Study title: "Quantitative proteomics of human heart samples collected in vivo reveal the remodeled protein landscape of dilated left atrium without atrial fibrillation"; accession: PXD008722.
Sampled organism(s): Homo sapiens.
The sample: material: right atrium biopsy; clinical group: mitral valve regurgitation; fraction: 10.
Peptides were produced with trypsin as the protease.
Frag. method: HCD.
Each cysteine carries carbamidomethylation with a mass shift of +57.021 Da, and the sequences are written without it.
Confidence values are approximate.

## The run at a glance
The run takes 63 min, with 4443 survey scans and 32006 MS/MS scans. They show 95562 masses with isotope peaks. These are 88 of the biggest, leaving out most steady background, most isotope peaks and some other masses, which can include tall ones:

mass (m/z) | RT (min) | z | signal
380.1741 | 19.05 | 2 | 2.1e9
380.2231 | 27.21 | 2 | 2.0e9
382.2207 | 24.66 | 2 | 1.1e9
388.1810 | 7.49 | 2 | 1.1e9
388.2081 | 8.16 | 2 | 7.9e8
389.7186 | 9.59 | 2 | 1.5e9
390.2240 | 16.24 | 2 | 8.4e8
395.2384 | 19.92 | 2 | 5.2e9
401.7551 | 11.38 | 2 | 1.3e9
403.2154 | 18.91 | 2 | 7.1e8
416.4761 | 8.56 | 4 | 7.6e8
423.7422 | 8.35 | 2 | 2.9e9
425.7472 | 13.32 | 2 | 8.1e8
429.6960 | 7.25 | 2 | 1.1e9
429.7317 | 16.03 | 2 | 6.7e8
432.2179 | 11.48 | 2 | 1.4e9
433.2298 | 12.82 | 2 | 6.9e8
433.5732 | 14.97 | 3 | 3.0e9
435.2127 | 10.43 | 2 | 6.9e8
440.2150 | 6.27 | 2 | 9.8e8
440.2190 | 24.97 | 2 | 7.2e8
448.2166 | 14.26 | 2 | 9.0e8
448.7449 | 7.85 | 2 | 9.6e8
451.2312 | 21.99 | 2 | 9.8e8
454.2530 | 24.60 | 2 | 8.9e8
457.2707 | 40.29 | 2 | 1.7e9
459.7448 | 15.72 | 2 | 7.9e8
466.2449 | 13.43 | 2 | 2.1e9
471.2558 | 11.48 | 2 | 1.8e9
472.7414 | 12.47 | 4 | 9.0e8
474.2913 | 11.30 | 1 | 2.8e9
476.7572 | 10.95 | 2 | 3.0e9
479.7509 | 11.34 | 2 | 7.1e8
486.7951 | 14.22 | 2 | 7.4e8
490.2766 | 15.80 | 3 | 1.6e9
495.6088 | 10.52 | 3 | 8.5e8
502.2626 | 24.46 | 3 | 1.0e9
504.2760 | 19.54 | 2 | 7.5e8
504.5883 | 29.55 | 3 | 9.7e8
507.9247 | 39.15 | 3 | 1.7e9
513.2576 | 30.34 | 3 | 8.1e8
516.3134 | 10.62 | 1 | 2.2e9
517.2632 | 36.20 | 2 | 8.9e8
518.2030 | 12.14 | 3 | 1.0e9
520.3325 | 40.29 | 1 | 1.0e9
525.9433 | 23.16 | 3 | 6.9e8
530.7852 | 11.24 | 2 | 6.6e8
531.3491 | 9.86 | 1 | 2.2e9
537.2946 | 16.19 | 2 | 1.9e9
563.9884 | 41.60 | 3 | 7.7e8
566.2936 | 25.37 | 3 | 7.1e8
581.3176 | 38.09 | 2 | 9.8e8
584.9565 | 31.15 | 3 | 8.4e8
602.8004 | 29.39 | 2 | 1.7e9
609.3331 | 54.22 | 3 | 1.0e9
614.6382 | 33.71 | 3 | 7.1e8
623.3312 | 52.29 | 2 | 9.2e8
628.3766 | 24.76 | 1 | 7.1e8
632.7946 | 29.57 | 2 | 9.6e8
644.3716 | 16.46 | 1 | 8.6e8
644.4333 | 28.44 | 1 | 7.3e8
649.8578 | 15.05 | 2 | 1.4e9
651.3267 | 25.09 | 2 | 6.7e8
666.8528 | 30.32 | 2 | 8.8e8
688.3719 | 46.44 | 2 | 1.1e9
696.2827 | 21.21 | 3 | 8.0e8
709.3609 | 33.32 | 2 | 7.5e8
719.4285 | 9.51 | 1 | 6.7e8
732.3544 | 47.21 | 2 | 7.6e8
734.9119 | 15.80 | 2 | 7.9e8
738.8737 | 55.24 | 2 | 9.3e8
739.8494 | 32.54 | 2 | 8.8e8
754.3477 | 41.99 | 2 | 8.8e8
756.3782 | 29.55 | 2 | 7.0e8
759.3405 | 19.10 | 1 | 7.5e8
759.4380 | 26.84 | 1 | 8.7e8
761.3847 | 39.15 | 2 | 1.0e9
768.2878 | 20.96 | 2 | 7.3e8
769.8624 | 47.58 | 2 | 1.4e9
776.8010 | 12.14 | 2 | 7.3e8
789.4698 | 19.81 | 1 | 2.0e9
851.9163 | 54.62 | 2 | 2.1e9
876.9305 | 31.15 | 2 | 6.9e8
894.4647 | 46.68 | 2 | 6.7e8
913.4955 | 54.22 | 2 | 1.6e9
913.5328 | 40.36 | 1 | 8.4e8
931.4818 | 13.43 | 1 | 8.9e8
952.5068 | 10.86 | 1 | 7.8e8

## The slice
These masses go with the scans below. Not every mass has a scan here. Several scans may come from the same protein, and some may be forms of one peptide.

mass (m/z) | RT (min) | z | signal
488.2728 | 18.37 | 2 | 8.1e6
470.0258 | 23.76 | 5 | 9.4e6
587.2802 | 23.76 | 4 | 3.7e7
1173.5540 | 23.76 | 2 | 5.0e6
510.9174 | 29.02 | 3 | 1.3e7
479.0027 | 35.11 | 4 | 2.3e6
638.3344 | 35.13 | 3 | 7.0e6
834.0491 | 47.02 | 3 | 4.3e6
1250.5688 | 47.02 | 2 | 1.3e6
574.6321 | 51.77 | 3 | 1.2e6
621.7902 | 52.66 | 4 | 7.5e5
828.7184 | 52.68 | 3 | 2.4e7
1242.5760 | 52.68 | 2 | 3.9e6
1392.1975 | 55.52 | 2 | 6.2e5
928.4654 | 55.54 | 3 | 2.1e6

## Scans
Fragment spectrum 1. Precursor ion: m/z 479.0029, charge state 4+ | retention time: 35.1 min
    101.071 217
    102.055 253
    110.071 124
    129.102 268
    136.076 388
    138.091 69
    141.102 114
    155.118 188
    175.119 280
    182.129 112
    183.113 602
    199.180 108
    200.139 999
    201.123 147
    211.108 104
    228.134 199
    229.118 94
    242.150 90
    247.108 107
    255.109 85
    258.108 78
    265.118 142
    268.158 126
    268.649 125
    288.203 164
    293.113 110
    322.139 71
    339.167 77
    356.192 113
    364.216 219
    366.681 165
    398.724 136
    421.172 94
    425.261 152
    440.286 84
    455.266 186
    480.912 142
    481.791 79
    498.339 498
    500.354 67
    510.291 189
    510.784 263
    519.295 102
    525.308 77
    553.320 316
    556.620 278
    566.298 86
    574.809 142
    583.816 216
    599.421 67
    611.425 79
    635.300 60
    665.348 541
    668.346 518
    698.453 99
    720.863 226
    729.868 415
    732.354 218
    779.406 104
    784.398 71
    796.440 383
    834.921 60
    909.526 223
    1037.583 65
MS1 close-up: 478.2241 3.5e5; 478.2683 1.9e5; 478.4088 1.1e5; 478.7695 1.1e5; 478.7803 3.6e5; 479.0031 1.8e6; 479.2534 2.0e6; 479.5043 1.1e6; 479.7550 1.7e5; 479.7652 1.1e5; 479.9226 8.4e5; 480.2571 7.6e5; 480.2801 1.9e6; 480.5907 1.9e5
First choice: NLQVEYEQLKDQHLR (confidence 99%)
Annotated peaks:
    101.071 217 Imm-Q
    102.055 253 Imm-E
    110.071 124 Imm-H
    129.102 268 unknown
    136.076 388 Imm-Y
    138.091 69 unknown
    141.102 114 unknown
    155.118 188 unknown
    175.119 280 y1
    182.129 112 unknown
    183.113 602 unknown
    199.180 108 unknown
    200.139 999 a2
    201.123 147 int VE-CO
    211.108 104 b2-NH3
    228.134 199 b2
    229.118 94 int VE
    242.150 90 int LQ
    247.108 107 unknown
    255.109 85 unknown
    258.108 78 int EQ
    265.118 142 int EY-CO
    268.158 126 unknown
    268.649 125 y4-NH3^2
    288.203 164 y2
    293.113 110 int EY
    322.139 71 unknown
    339.167 77 b3-NH3
    356.192 113 b3
    364.216 219 unknown
    366.681 165 unknown
    398.724 136 y6^2
    421.172 94 int YEQ
    425.261 152 y3
    440.286 84 unknown
    455.266 186 b4
    480.912 142 unknown
    481.791 79 unknown
    498.339 498 unknown
    500.354 67 unknown
    510.291 189 y8-H2O^2
    510.784 263 y8-NH3^2
    519.295 102 y8^2
    525.308 77 unknown
    553.320 316 y4
    556.620 278 unknown
    566.298 86 b5-H2O
    574.809 142 y9-H2O^2
    583.816 216 y9^2
    599.421 67 unknown
    611.425 79 unknown
    635.300 60 unknown
    665.348 541 y10^2
    668.346 518 y5
    698.453 99 unknown
    720.863 226 y11-H2O^2
    729.868 415 y11^2
    732.354 218 unknown
    779.406 104 y12^2
    784.398 71 unknown
    796.440 383 y6
    834.921 60 y13-NH3^2
    909.526 223 y7
    1037.583 65 y8

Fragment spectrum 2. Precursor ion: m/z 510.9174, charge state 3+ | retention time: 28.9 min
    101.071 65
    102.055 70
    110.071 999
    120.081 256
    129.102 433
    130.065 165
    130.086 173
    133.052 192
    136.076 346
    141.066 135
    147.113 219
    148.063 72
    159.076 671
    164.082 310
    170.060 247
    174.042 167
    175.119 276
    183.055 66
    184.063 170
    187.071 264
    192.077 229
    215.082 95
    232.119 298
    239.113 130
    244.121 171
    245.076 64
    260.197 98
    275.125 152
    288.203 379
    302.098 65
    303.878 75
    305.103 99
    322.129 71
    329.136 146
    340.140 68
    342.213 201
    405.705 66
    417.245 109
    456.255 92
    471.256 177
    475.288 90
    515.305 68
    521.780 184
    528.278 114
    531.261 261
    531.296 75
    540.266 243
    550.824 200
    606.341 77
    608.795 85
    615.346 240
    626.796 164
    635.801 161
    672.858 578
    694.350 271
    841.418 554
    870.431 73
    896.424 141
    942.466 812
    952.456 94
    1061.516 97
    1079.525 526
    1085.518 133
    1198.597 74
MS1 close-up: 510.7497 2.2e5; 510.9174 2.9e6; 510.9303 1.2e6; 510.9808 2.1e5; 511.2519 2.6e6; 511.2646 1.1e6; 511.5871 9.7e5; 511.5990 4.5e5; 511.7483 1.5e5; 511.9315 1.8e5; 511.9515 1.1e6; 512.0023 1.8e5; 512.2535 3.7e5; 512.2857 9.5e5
First choice: no reliable match

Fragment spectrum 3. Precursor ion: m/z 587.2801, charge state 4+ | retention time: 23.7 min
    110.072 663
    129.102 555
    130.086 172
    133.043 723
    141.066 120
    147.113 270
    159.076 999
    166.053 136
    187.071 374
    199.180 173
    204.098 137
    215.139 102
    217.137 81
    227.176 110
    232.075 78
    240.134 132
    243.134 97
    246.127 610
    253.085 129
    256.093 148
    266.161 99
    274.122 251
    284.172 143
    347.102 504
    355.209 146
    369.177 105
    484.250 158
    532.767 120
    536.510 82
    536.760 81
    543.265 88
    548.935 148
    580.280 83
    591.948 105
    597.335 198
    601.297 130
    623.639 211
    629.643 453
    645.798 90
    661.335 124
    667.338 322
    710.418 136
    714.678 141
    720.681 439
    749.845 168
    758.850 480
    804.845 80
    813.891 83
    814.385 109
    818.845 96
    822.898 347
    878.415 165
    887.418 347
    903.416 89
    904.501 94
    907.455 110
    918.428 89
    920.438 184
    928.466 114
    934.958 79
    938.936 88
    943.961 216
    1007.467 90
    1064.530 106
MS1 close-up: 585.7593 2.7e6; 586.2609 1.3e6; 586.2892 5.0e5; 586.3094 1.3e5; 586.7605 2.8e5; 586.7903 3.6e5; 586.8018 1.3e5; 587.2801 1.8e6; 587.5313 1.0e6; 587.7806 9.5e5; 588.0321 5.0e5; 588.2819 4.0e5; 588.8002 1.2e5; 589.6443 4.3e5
First choice: DACIIEKGEEHCGHLIEAHK (confidence 99%)
Annotated peaks:
    110.072 663 Imm-H
    129.102 555 y1-H2O
    130.086 172 y1-NH3
    133.043 723 Imm-C(cam)
    141.066 120 unknown
    147.113 270 y1
    159.076 999 a2
    166.053 136 unknown
    187.071 374 b2
    199.180 173 int II-CO
    204.098 137 unknown
    215.139 102 int IE-CO
    217.137 81 unknown
    227.176 110 int II
    232.075 78 int AC
    240.134 132 unknown
    243.134 97 int IE
    246.127 610 int CI-CO
    253.085 129 unknown
    256.093 148 unknown
    266.161 99 y2-H2O
    274.122 251 int CI
    284.172 143 y2
    347.102 504 b3
    355.209 146 y3
    369.177 105 unknown
    484.250 158 y4
    532.767 120 y9^2
    536.510 82 unknown
    536.760 81 unknown
    543.265 88 unknown
    548.935 148 y14^3
    580.280 83 unknown
    591.948 105 y15^3
    597.335 198 y5
    601.297 130 y10^2
    623.639 211 unknown
    629.643 453 y16^3
    645.798 90 unknown
    661.335 124 unknown
    667.338 322 y17^3
    710.418 136 y6
    714.678 141 unknown
    720.681 439 y18^3
    749.845 168 y13-H2O^2
    758.850 480 y13^2
    804.845 80 unknown
    813.891 83 y14-H2O^2
    814.385 109 y14-NH3^2
    818.845 96 b14^2
    822.898 347 y14^2
    878.415 165 y15-H2O^2
    887.418 347 unknown
    903.416 89 unknown
    904.501 94 y8
    907.455 110 unknown
    918.428 89 unknown
    920.438 184 unknown
    928.466 114 unknown
    934.958 79 y16-H2O^2
    938.936 88 unknown
    943.961 216 y16^2
    1007.467 90 unknown
    1064.530 106 y9

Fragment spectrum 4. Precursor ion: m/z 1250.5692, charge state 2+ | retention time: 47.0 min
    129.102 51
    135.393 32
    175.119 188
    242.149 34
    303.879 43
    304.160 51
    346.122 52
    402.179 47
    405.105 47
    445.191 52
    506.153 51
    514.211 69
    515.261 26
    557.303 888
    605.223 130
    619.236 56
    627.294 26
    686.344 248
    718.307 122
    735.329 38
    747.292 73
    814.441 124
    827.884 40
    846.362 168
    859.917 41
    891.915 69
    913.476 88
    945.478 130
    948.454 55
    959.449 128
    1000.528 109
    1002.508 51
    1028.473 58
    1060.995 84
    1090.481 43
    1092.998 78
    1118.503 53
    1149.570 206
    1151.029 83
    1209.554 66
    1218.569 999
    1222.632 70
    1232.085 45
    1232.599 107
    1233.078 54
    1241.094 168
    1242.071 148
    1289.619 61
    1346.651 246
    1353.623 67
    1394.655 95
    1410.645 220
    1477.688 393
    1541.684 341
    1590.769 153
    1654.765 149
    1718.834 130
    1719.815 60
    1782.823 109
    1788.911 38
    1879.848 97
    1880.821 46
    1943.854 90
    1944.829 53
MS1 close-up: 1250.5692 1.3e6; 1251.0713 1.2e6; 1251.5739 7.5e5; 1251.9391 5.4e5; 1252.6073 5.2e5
First choice: VTDECIQIMGGM(+15.99)GFMKEPGVER (confidence 99%)
Annotated peaks:
    129.102 51 unknown
    135.393 32 unknown
    175.119 188 y1
    242.149 34 int IQ
    303.879 43 unknown
    304.160 51 y2
    346.122 52 int TDE
    402.179 47 int CIQ
    405.105 47 int DEC
    445.191 52 b4
    506.153 51 int TDEC
    514.211 69 unknown
    515.261 26 int CIQI
    557.303 888 y5
    605.223 130 b5
    619.236 56 unknown
    627.294 26 unknown
    686.344 248 y6
    718.307 122 b6
    735.329 38 unknown
    747.292 73 unknown
    814.441 124 y7
    827.884 40 y15^2
    846.362 168 b7
    859.917 41 y16-CH4SO^2
    891.915 69 y16^2
    913.476 88 unknown
    945.478 130 y8
    948.454 55 y17^2
    959.449 128 b8
    1000.528 109 unknown
    1002.508 51 unknown
    1028.473 58 y18^2
    1060.995 84 y19-CH4SO^2
    1090.481 43 b9
    1092.998 78 y19^2
    1118.503 53 unknown
    1149.570 206 y10
    1151.029 83 unknown
    1209.554 66 unknown
    1218.569 999 precursor-CH4SO^2
    1222.632 70 unknown
    1232.085 45 unknown
    1232.599 107 y11-CH4SO
    1233.078 54 unknown
    1241.094 168 unknown
    1242.071 148 unknown
    1289.619 61 y12-CH4SO
    1346.651 246 y13-CH4SO
    1353.623 67 y12
    1394.655 95 unknown
    1410.645 220 y13
    1477.688 393 y14-CH4SO
    1541.684 341 y14
    1590.769 153 y15-CH4SO
    1654.765 149 y15
    1718.834 130 y16-CH4SO
    1719.815 60 unknown
    1782.823 109 y16
    1788.911 38 unknown
    1879.848 97 unknown
    1880.821 46 unknown
    1943.854 90 b17
    1944.829 53 unknown

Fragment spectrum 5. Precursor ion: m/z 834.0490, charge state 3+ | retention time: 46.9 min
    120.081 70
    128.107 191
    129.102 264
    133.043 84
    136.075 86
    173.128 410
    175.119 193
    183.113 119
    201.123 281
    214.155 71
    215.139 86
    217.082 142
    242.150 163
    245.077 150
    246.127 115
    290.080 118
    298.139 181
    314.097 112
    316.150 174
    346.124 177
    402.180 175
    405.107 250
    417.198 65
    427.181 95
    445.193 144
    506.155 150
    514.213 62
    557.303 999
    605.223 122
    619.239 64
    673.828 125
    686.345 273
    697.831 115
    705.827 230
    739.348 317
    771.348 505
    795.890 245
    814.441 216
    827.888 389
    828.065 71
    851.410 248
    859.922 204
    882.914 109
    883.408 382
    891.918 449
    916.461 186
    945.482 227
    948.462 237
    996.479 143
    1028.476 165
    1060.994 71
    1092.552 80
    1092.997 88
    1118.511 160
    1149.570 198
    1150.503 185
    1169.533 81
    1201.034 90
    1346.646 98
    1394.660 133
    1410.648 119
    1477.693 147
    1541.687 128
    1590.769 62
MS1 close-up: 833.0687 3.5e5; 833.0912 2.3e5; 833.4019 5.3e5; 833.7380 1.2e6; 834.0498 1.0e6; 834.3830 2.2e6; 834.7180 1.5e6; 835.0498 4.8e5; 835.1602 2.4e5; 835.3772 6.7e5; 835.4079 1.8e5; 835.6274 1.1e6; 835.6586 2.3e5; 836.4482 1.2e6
The same neutral mass as scan 4, in a different charge state and at about the same time. Recurring here: that scan's y10, y13, y14, y15^2, y16^2, y17^2, y18^2 and y19^2.
First choice: VTDECIQIMGGM(+15.99)GFMKEPGVER (confidence 70%); VTDECIQIM(+15.99)GGMGFMKEPGVER (confidence 25%)
The site of the modification is ambiguous.
Annotated peaks (best match):
    120.081 70 Imm-F
    128.107 191 unknown
    129.102 264 unknown
    133.043 84 Imm-C(cam)
    136.075 86 unknown
    173.128 410 a2
    175.119 193 y1
    183.113 119 b2-H2O
    201.123 281 b2
    214.155 71 int IQ-CO
    215.139 86 unknown
    217.082 142 int TD
    242.150 163 int IQ
    245.077 150 int DE
    246.127 115 unknown
    290.080 118 int EC
    298.139 181 b3-H2O
    314.097 112 unknown
    316.150 174 b3
    346.124 177 int TDE
    402.180 175 int CIQ
    405.107 250 int DEC
    417.198 65 a4
    427.181 95 b4-H2O
    445.193 144 b4
    506.155 150 int TDEC
    514.213 62 unknown
    557.303 999 y5
    605.223 122 b5
    619.239 64 unknown
    673.828 125 y13-CH4SO^2
    686.345 273 y6
    697.831 115 unknown
    705.827 230 y13^2
    739.348 317 y14-CH4SO^2
    771.348 505 y14^2
    795.890 245 y15-CH4SO^2
    814.441 216 y7
    827.888 389 y15^2
    828.065 71 unknown
    851.410 248 unknown
    859.922 204 y16-CH4SO^2
    882.914 109 y16-H2O^2
    883.408 382 y16-NH3^2
    891.918 449 y16^2
    916.461 186 y17-CH4SO^2
    945.482 227 y8
    948.462 237 y17^2
    996.479 143 y18-CH4SO^2
    1028.476 165 y18^2
    1060.994 71 y19-CH4SO^2
    1092.552 80 y9
    1092.997 88 y19^2
    1118.511 160 y20-CH4SO^2
    1149.570 198 y10
    1150.503 185 y20^2
    1169.533 81 unknown
    1201.034 90 y21^2
    1346.646 98 y13-CH4SO
    1394.660 133 unknown
    1410.648 119 y13
    1477.693 147 y14-CH4SO
    1541.687 128 y14
    1590.769 62 y15-CH4SO

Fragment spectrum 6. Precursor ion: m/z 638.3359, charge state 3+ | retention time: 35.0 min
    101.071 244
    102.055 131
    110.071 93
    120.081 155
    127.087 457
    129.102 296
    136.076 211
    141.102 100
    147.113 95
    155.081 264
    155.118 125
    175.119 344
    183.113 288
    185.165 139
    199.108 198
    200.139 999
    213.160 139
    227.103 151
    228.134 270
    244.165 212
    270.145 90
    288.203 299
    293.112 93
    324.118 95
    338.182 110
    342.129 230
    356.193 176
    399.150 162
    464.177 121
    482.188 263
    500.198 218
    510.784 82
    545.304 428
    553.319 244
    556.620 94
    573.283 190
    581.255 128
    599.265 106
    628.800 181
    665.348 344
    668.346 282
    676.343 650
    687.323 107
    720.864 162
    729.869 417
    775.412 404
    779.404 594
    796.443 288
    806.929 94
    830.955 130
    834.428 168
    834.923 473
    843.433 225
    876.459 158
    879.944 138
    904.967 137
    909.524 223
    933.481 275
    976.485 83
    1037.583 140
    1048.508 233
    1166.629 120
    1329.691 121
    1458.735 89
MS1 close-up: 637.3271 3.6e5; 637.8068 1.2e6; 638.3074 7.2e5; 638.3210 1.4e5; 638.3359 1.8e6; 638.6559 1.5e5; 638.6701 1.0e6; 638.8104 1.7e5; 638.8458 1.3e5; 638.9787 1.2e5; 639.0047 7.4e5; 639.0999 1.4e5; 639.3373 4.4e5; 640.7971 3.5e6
The same neutral mass as scan 1, in a different charge state and at about the same time. Shared peaks include that scan's y4, y5, y6, y7, y8, y10^2, y11^2 and y12^2.
First choice: NLQVEYEQLKDQHLR (confidence 99%)
Annotated peaks:
    101.071 244 Imm-Q
    102.055 131 Imm-E
    110.071 93 Imm-H
    120.081 155 unknown
    127.087 457 unknown
    129.102 296 unknown
    136.076 211 Imm-Y
    141.102 100 unknown
    147.113 95 unknown
    155.081 264 unknown
    155.118 125 unknown
    175.119 344 y1
    183.113 288 unknown
    185.165 139 unknown
    199.108 198 unknown
    200.139 999 a2
    213.160 139 unknown
    227.103 151 unknown
    228.134 270 b2
    244.165 212 unknown
    270.145 90 unknown
    288.203 299 y2
    293.112 93 int EY
    324.118 95 unknown
    338.182 110 b3-H2O
    342.129 230 unknown
    356.193 176 b3
    399.150 162 unknown
    464.177 121 unknown
    482.188 263 unknown
    500.198 218 unknown
    510.784 82 y8-NH3^2
    545.304 428 unknown
    553.319 244 y4
    556.620 94 unknown
    573.283 190 unknown
    581.255 128 unknown
    599.265 106 unknown
    628.800 181 unknown
    665.348 344 y10^2
    668.346 282 y5
    676.343 650 unknown
    687.323 107 unknown
    720.864 162 y11-H2O^2
    729.869 417 y11^2
    775.412 404 unknown
    779.404 594 y12^2
    796.443 288 y6
    806.929 94 unknown
    830.955 130 unknown
    834.428 168 y13-H2O^2
    834.923 473 y13-NH3^2
    843.433 225 y13^2
    876.459 158 unknown
    879.944 138 unknown
    904.967 137 unknown
    909.524 223 y7
    933.481 275 unknown
    976.485 83 unknown
    1037.583 140 y8
    1048.508 233 unknown
    1166.629 120 y9
    1329.691 121 y10
    1458.735 89 y11

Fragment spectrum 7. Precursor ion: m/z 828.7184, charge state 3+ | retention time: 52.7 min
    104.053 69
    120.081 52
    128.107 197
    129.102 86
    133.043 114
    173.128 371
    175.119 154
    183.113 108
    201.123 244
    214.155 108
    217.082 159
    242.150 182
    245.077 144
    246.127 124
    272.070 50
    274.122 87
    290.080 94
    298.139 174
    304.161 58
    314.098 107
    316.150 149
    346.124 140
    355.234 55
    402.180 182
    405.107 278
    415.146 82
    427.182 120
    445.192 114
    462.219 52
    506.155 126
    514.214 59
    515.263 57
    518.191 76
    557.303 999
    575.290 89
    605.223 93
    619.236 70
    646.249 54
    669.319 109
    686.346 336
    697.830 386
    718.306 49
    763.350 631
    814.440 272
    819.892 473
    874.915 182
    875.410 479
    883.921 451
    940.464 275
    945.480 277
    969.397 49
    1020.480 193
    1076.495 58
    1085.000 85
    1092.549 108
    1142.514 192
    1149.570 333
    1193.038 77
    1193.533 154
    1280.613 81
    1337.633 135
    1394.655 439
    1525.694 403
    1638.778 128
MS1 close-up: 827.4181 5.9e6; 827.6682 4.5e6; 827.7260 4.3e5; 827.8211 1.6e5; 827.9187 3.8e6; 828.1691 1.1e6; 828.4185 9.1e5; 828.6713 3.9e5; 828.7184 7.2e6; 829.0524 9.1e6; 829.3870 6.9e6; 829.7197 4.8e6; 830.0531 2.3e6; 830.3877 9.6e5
Against scan 4, the neutral mass is about 15.99 Da lighter. Recurring here: that scan's b6, y1, y2, y5, y6, y7, y8 and y10. Shifted by that mass, divided by the ion's charge: scan 4's y12 to 1337.633, y13 to 1394.655, y14 to 1525.694, y15 to 1638.778, y15^2 to 819.892.
First choice: VTDECIQIMGGMGFMKEPGVER (confidence 99%)
Annotated peaks:
    104.053 69 Imm-M
    120.081 52 Imm-F
    128.107 197 unknown
    129.102 86 unknown
    133.043 114 Imm-C(cam)
    173.128 371 a2
    175.119 154 y1
    183.113 108 b2-H2O
    201.123 244 b2
    214.155 108 int IQ-CO
    217.082 159 int TD
    242.150 182 int IQ
    245.077 144 int DE
    246.127 124 int CI-CO
    272.070 50 int EC-H2O
    274.122 87 int CI
    290.080 94 int EC
    298.139 174 b3-H2O
    304.161 58 y2
    314.098 107 unknown
    316.150 149 b3
    346.124 140 int TDE
    355.234 55 int IQI
    402.180 182 int CIQ
    405.107 278 int DEC
    415.146 82 unknown
    427.182 120 b4-H2O
    445.192 114 b4
    462.219 52 unknown
    506.155 126 int TDEC
    514.214 59 unknown
    515.263 57 int CIQI
    518.191 76 int DECI
    557.303 999 y5
    575.290 89 y10^2
    605.223 93 b5
    619.236 70 unknown
    646.249 54 unknown
    669.319 109 y12^2
    686.346 336 y6
    697.830 386 y13^2
    718.306 49 b6
    763.350 631 y14^2
    814.440 272 y7
    819.892 473 y15^2
    874.915 182 y16-H2O^2
    875.410 479 y16-NH3^2
    883.921 451 y16^2
    940.464 275 y17^2
    945.480 277 y8
    969.397 49 unknown
    1020.480 193 y18^2
    1076.495 58 y19-NH3^2
    1085.000 85 y19^2
    1092.549 108 y9
    1142.514 192 y20^2
    1149.570 333 y10
    1193.038 77 y21^2
    1193.533 154 y21^2 M+1
    1280.613 81 y11
    1337.633 135 y12
    1394.655 439 y13
    1525.694 403 y14
    1638.778 128 y15

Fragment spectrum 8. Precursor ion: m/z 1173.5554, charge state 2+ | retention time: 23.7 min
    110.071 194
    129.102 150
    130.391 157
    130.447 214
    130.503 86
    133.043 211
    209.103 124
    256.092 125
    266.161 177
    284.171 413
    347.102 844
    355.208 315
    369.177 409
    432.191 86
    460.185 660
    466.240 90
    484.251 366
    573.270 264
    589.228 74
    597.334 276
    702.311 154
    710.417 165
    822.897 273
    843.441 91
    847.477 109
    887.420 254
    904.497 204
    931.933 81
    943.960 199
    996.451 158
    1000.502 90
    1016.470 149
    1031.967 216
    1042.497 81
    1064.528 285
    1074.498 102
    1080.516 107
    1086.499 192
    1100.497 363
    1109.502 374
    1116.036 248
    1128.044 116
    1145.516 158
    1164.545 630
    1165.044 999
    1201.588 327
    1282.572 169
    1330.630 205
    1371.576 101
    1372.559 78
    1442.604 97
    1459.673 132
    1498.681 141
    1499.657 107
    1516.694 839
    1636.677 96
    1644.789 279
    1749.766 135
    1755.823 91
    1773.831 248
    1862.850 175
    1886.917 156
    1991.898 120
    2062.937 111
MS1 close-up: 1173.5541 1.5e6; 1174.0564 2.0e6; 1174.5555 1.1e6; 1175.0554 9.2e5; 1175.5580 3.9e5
The same neutral mass as scan 3, at another charge and at about the same time. The peaks in common include scan 3's y3, y4, y5, y6, y8, y9, y14^2 and y16^2.
First choice: DACIIEKGEEHCGHLIEAHK (confidence 99%)
Annotated peaks:
    110.071 194 Imm-H
    129.102 150 y1-H2O
    130.391 157 unknown
    130.447 214 unknown
    130.503 86 unknown
    133.043 211 Imm-C(cam)
    209.103 124 int AH
    256.092 125 unknown
    266.161 177 y2-H2O
    284.171 413 y2
    347.102 844 b3
    355.208 315 y3
    369.177 409 unknown
    432.191 86 a4
    460.185 660 b4
    466.240 90 y4-H2O
    484.251 366 y4
    573.270 264 b5
    589.228 74 unknown
    597.334 276 y5
    702.311 154 b6
    710.417 165 y6
    822.897 273 y14^2
    843.441 91 unknown
    847.477 109 y7
    887.420 254 b8
    904.497 204 y8
    931.933 81 b16^2
    943.960 199 y16^2
    996.451 158 b17^2
    1000.502 90 y17^2
    1016.470 149 b9
    1031.967 216 b18^2
    1042.497 81 unknown
    1064.528 285 y9
    1074.498 102 unknown
    1080.516 107 y18^2
    1086.499 192 unknown
    1100.497 363 b19^2
    1109.502 374 unknown
    1116.036 248 y19^2
    1128.044 116 unknown
    1145.516 158 b10
    1164.545 630 precursor-H2O^2
    1165.044 999 precursor-NH3^2
    1201.588 327 y10
    1282.572 169 b11
    1330.630 205 y11
    1371.576 101 unknown
    1372.559 78 unknown
    1442.604 97 b12
    1459.673 132 y12
    1498.681 141 y13-H2O
    1499.657 107 y13-NH3
    1516.694 839 y13
    1636.677 96 b14
    1644.789 279 y14
    1749.766 135 b15
    1755.823 91 y15-H2O
    1773.831 248 y15
    1862.850 175 b16
    1886.917 156 y16
    1991.898 120 b17
    2062.937 111 b18

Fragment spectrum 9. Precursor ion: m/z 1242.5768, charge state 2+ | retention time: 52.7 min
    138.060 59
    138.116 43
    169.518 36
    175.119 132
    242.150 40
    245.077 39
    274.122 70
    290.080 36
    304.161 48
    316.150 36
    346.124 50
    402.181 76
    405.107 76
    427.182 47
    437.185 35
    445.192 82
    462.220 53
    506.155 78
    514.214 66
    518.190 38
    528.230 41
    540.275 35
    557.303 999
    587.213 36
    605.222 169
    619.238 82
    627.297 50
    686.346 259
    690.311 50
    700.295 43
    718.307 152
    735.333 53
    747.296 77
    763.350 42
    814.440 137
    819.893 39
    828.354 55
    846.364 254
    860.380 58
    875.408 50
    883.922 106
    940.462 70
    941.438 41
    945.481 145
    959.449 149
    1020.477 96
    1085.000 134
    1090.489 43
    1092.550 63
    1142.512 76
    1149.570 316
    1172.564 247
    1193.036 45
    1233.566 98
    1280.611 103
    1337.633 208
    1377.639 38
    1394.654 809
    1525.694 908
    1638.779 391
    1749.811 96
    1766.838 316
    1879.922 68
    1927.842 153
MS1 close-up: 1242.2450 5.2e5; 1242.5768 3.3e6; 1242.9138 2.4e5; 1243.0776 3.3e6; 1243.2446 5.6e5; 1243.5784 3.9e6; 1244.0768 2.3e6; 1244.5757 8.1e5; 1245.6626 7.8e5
The same neutral mass as scan 7, at another charge and at about the same time. Recurring here: that scan's y15, y15^2, y16^2, y17^2, y18^2, y19^2, y20^2 and y21^2.
First choice: VTDECIQIMGGMGFMKEPGVER (confidence 99%)
Annotated peaks:
    138.060 59 unknown
    138.116 43 unknown
    169.518 36 unknown
    175.119 132 y1
    242.150 40 int IQ
    245.077 39 int DE
    274.122 70 int CI
    290.080 36 int EC
    304.161 48 y2
    316.150 36 b3
    346.124 50 int TDE
    402.181 76 int CIQ
    405.107 76 int DEC
    427.182 47 b4-H2O
    437.185 35 unknown
    445.192 82 b4
    462.220 53 unknown
    506.155 78 int TDEC
    514.214 66 unknown
    518.190 38 int DECI
    528.230 41 unknown
    540.275 35 y5-NH3
    557.303 999 y5
    587.213 36 b5-H2O
    605.222 169 b5
    619.238 82 unknown
    627.297 50 unknown
    686.346 259 y6
    690.311 50 a6
    700.295 43 b6-H2O
    718.307 152 b6
    735.333 53 unknown
    747.296 77 unknown
    763.350 42 y14^2
    814.440 137 y7
    819.893 39 y15^2
    828.354 55 b7-H2O
    846.364 254 b7
    860.380 58 unknown
    875.408 50 y16-NH3^2
    883.922 106 y16^2
    940.462 70 y17^2
    941.438 41 b8-H2O
    945.481 145 y8
    959.449 149 b8
    1020.477 96 y18^2
    1085.000 134 y19^2
    1090.489 43 b9
    1092.550 63 y9
    1142.512 76 y20^2
    1149.570 316 y10
    1172.564 247 unknown
    1193.036 45 y21^2
    1233.566 98 precursor-H2O^2
    1280.611 103 y11
    1337.633 208 y12
    1377.639 38 y13-NH3
    1394.654 809 y13
    1525.694 908 y14
    1638.779 391 y15
    1749.811 96 y16-NH3
    1766.838 316 y16
    1879.922 68 y17
    1927.842 153 b17

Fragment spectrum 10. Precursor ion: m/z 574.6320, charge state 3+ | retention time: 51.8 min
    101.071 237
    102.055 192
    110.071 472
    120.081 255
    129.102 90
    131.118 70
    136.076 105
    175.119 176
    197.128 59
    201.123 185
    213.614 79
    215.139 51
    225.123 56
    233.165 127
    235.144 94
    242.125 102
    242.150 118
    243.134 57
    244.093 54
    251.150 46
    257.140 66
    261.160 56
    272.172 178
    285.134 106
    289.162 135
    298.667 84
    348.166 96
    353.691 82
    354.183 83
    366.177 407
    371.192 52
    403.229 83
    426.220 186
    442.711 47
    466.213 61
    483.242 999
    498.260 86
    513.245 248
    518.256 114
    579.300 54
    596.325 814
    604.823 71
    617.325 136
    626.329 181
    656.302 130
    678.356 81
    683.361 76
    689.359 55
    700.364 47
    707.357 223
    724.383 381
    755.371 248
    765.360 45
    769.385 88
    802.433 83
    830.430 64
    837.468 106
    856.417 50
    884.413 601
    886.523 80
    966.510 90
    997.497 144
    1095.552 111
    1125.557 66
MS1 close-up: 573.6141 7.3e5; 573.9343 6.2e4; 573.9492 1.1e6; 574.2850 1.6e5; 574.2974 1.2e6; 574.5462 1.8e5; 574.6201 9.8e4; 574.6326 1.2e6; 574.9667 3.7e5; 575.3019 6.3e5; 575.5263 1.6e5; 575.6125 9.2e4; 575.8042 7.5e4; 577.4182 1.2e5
First choice: no confident match

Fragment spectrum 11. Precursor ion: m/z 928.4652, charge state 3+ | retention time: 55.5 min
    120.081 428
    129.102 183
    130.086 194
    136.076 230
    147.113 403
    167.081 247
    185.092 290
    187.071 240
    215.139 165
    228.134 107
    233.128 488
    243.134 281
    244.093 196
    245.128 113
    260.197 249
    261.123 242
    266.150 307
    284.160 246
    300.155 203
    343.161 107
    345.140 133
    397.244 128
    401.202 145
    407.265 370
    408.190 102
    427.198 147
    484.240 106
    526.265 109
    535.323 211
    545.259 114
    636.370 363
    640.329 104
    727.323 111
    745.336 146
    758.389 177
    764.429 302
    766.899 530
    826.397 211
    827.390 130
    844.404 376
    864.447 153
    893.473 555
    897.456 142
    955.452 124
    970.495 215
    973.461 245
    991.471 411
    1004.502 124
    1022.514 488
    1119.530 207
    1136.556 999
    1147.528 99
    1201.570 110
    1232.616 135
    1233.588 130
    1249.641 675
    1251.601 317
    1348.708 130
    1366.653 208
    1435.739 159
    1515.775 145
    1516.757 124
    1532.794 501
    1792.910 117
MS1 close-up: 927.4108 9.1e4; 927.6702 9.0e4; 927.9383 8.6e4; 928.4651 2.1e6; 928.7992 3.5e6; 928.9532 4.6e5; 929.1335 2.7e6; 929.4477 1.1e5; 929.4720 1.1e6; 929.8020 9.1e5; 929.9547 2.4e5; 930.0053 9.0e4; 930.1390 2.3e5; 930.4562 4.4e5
First choice: GQ(+0.98)LTTDQVFPYPSVLNEEQTQFLK (confidence 98%)
Annotated peaks:
    120.081 428 Imm-F
    129.102 183 y1-H2O
    130.086 194 y1-NH3
    136.076 230 Imm-Y
    147.113 403 y1
    167.081 247 int PS-H2O
    185.092 290 int PS
    187.071 240 b2
    215.139 165 int LT
    228.134 107 int QV
    233.128 488 int PY-CO
    243.134 281 int Q(+0.98)L
    244.093 196 int DQ
    245.128 113 int FP
    260.197 249 y2
    261.123 242 int PY
    266.150 307 int PSV-H2O
    284.160 246 int PSV
    300.155 203 b3
    343.161 107 int DQV
    345.140 133 int TDQ
    397.244 128 int PSVL
    401.202 145 b4
    407.265 370 y3
    408.190 102 int FPY
    427.198 147 unknown
    484.240 106 b5-H2O
    526.265 109 unknown
    535.323 211 y4
    545.259 114 unknown
    636.370 363 y5
    640.329 104 int PSVLNE
    727.323 111 b7-H2O
    745.336 146 b7
    758.389 177 y13-NH3^2
    764.429 302 y6
    766.899 530 y13^2
    826.397 211 b8-H2O
    827.390 130 unknown
    844.404 376 b8
    864.447 153 unknown
    893.473 555 y7
    897.456 142 unknown
    955.452 124 unknown
    970.495 215 y16^2
    973.461 245 b9-H2O
    991.471 411 b9
    1004.502 124 y8-H2O
    1022.514 488 y8
    1119.530 207 y9-NH3
    1136.556 999 y9
    1147.528 99 unknown
    1201.570 110 unknown
    1232.616 135 y10-NH3
    1233.588 130 b11-H2O
    1249.641 675 y10
    1251.601 317 unknown
    1348.708 130 y11
    1366.653 208 unknown
    1435.739 159 y12
    1515.775 145 y13-NH3
    1516.757 124 unknown
    1532.794 501 y13
    1792.910 117 y15

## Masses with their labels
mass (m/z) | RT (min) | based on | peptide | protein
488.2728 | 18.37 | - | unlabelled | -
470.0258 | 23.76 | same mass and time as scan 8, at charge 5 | DACIIEKGEEHCGHLIEAHK | COX17
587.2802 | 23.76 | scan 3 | DACIIEKGEEHCGHLIEAHK | COX17
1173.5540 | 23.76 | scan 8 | DACIIEKGEEHCGHLIEAHK | COX17
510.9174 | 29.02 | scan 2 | unlabelled | -
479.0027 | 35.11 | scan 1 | NLQVEYEQLKDQHLR | UTRN
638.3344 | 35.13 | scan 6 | NLQVEYEQLKDQHLR | UTRN
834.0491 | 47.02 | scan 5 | VTDECIQIMGGM(+15.99)GFMKEPGVER (site uncertain) | ACADVL
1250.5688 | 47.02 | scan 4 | VTDECIQIMGGM(+15.99)GFMKEPGVER | ACADVL
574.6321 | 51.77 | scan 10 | unlabelled | -
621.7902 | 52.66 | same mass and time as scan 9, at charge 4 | VTDECIQIMGGMGFMKEPGVER | ACADVL
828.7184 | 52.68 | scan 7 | VTDECIQIMGGMGFMKEPGVER | ACADVL
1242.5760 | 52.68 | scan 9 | VTDECIQIMGGMGFMKEPGVER | ACADVL
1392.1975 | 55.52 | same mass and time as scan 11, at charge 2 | GQ(+0.98)LTTDQVFPYPSVLNEEQTQFLK | ACADVL
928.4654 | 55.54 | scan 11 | GQ(+0.98)LTTDQVFPYPSVLNEEQTQFLK | ACADVL

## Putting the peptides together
- Scans 4, 5, 7, 9 and 11: 2 peptides of Very long-chain specific acyl-CoA dehydrogenase, mitochondrial (ACADVL, P49748). These scans cover residues 80-103 and 429-450 of its 655 residues.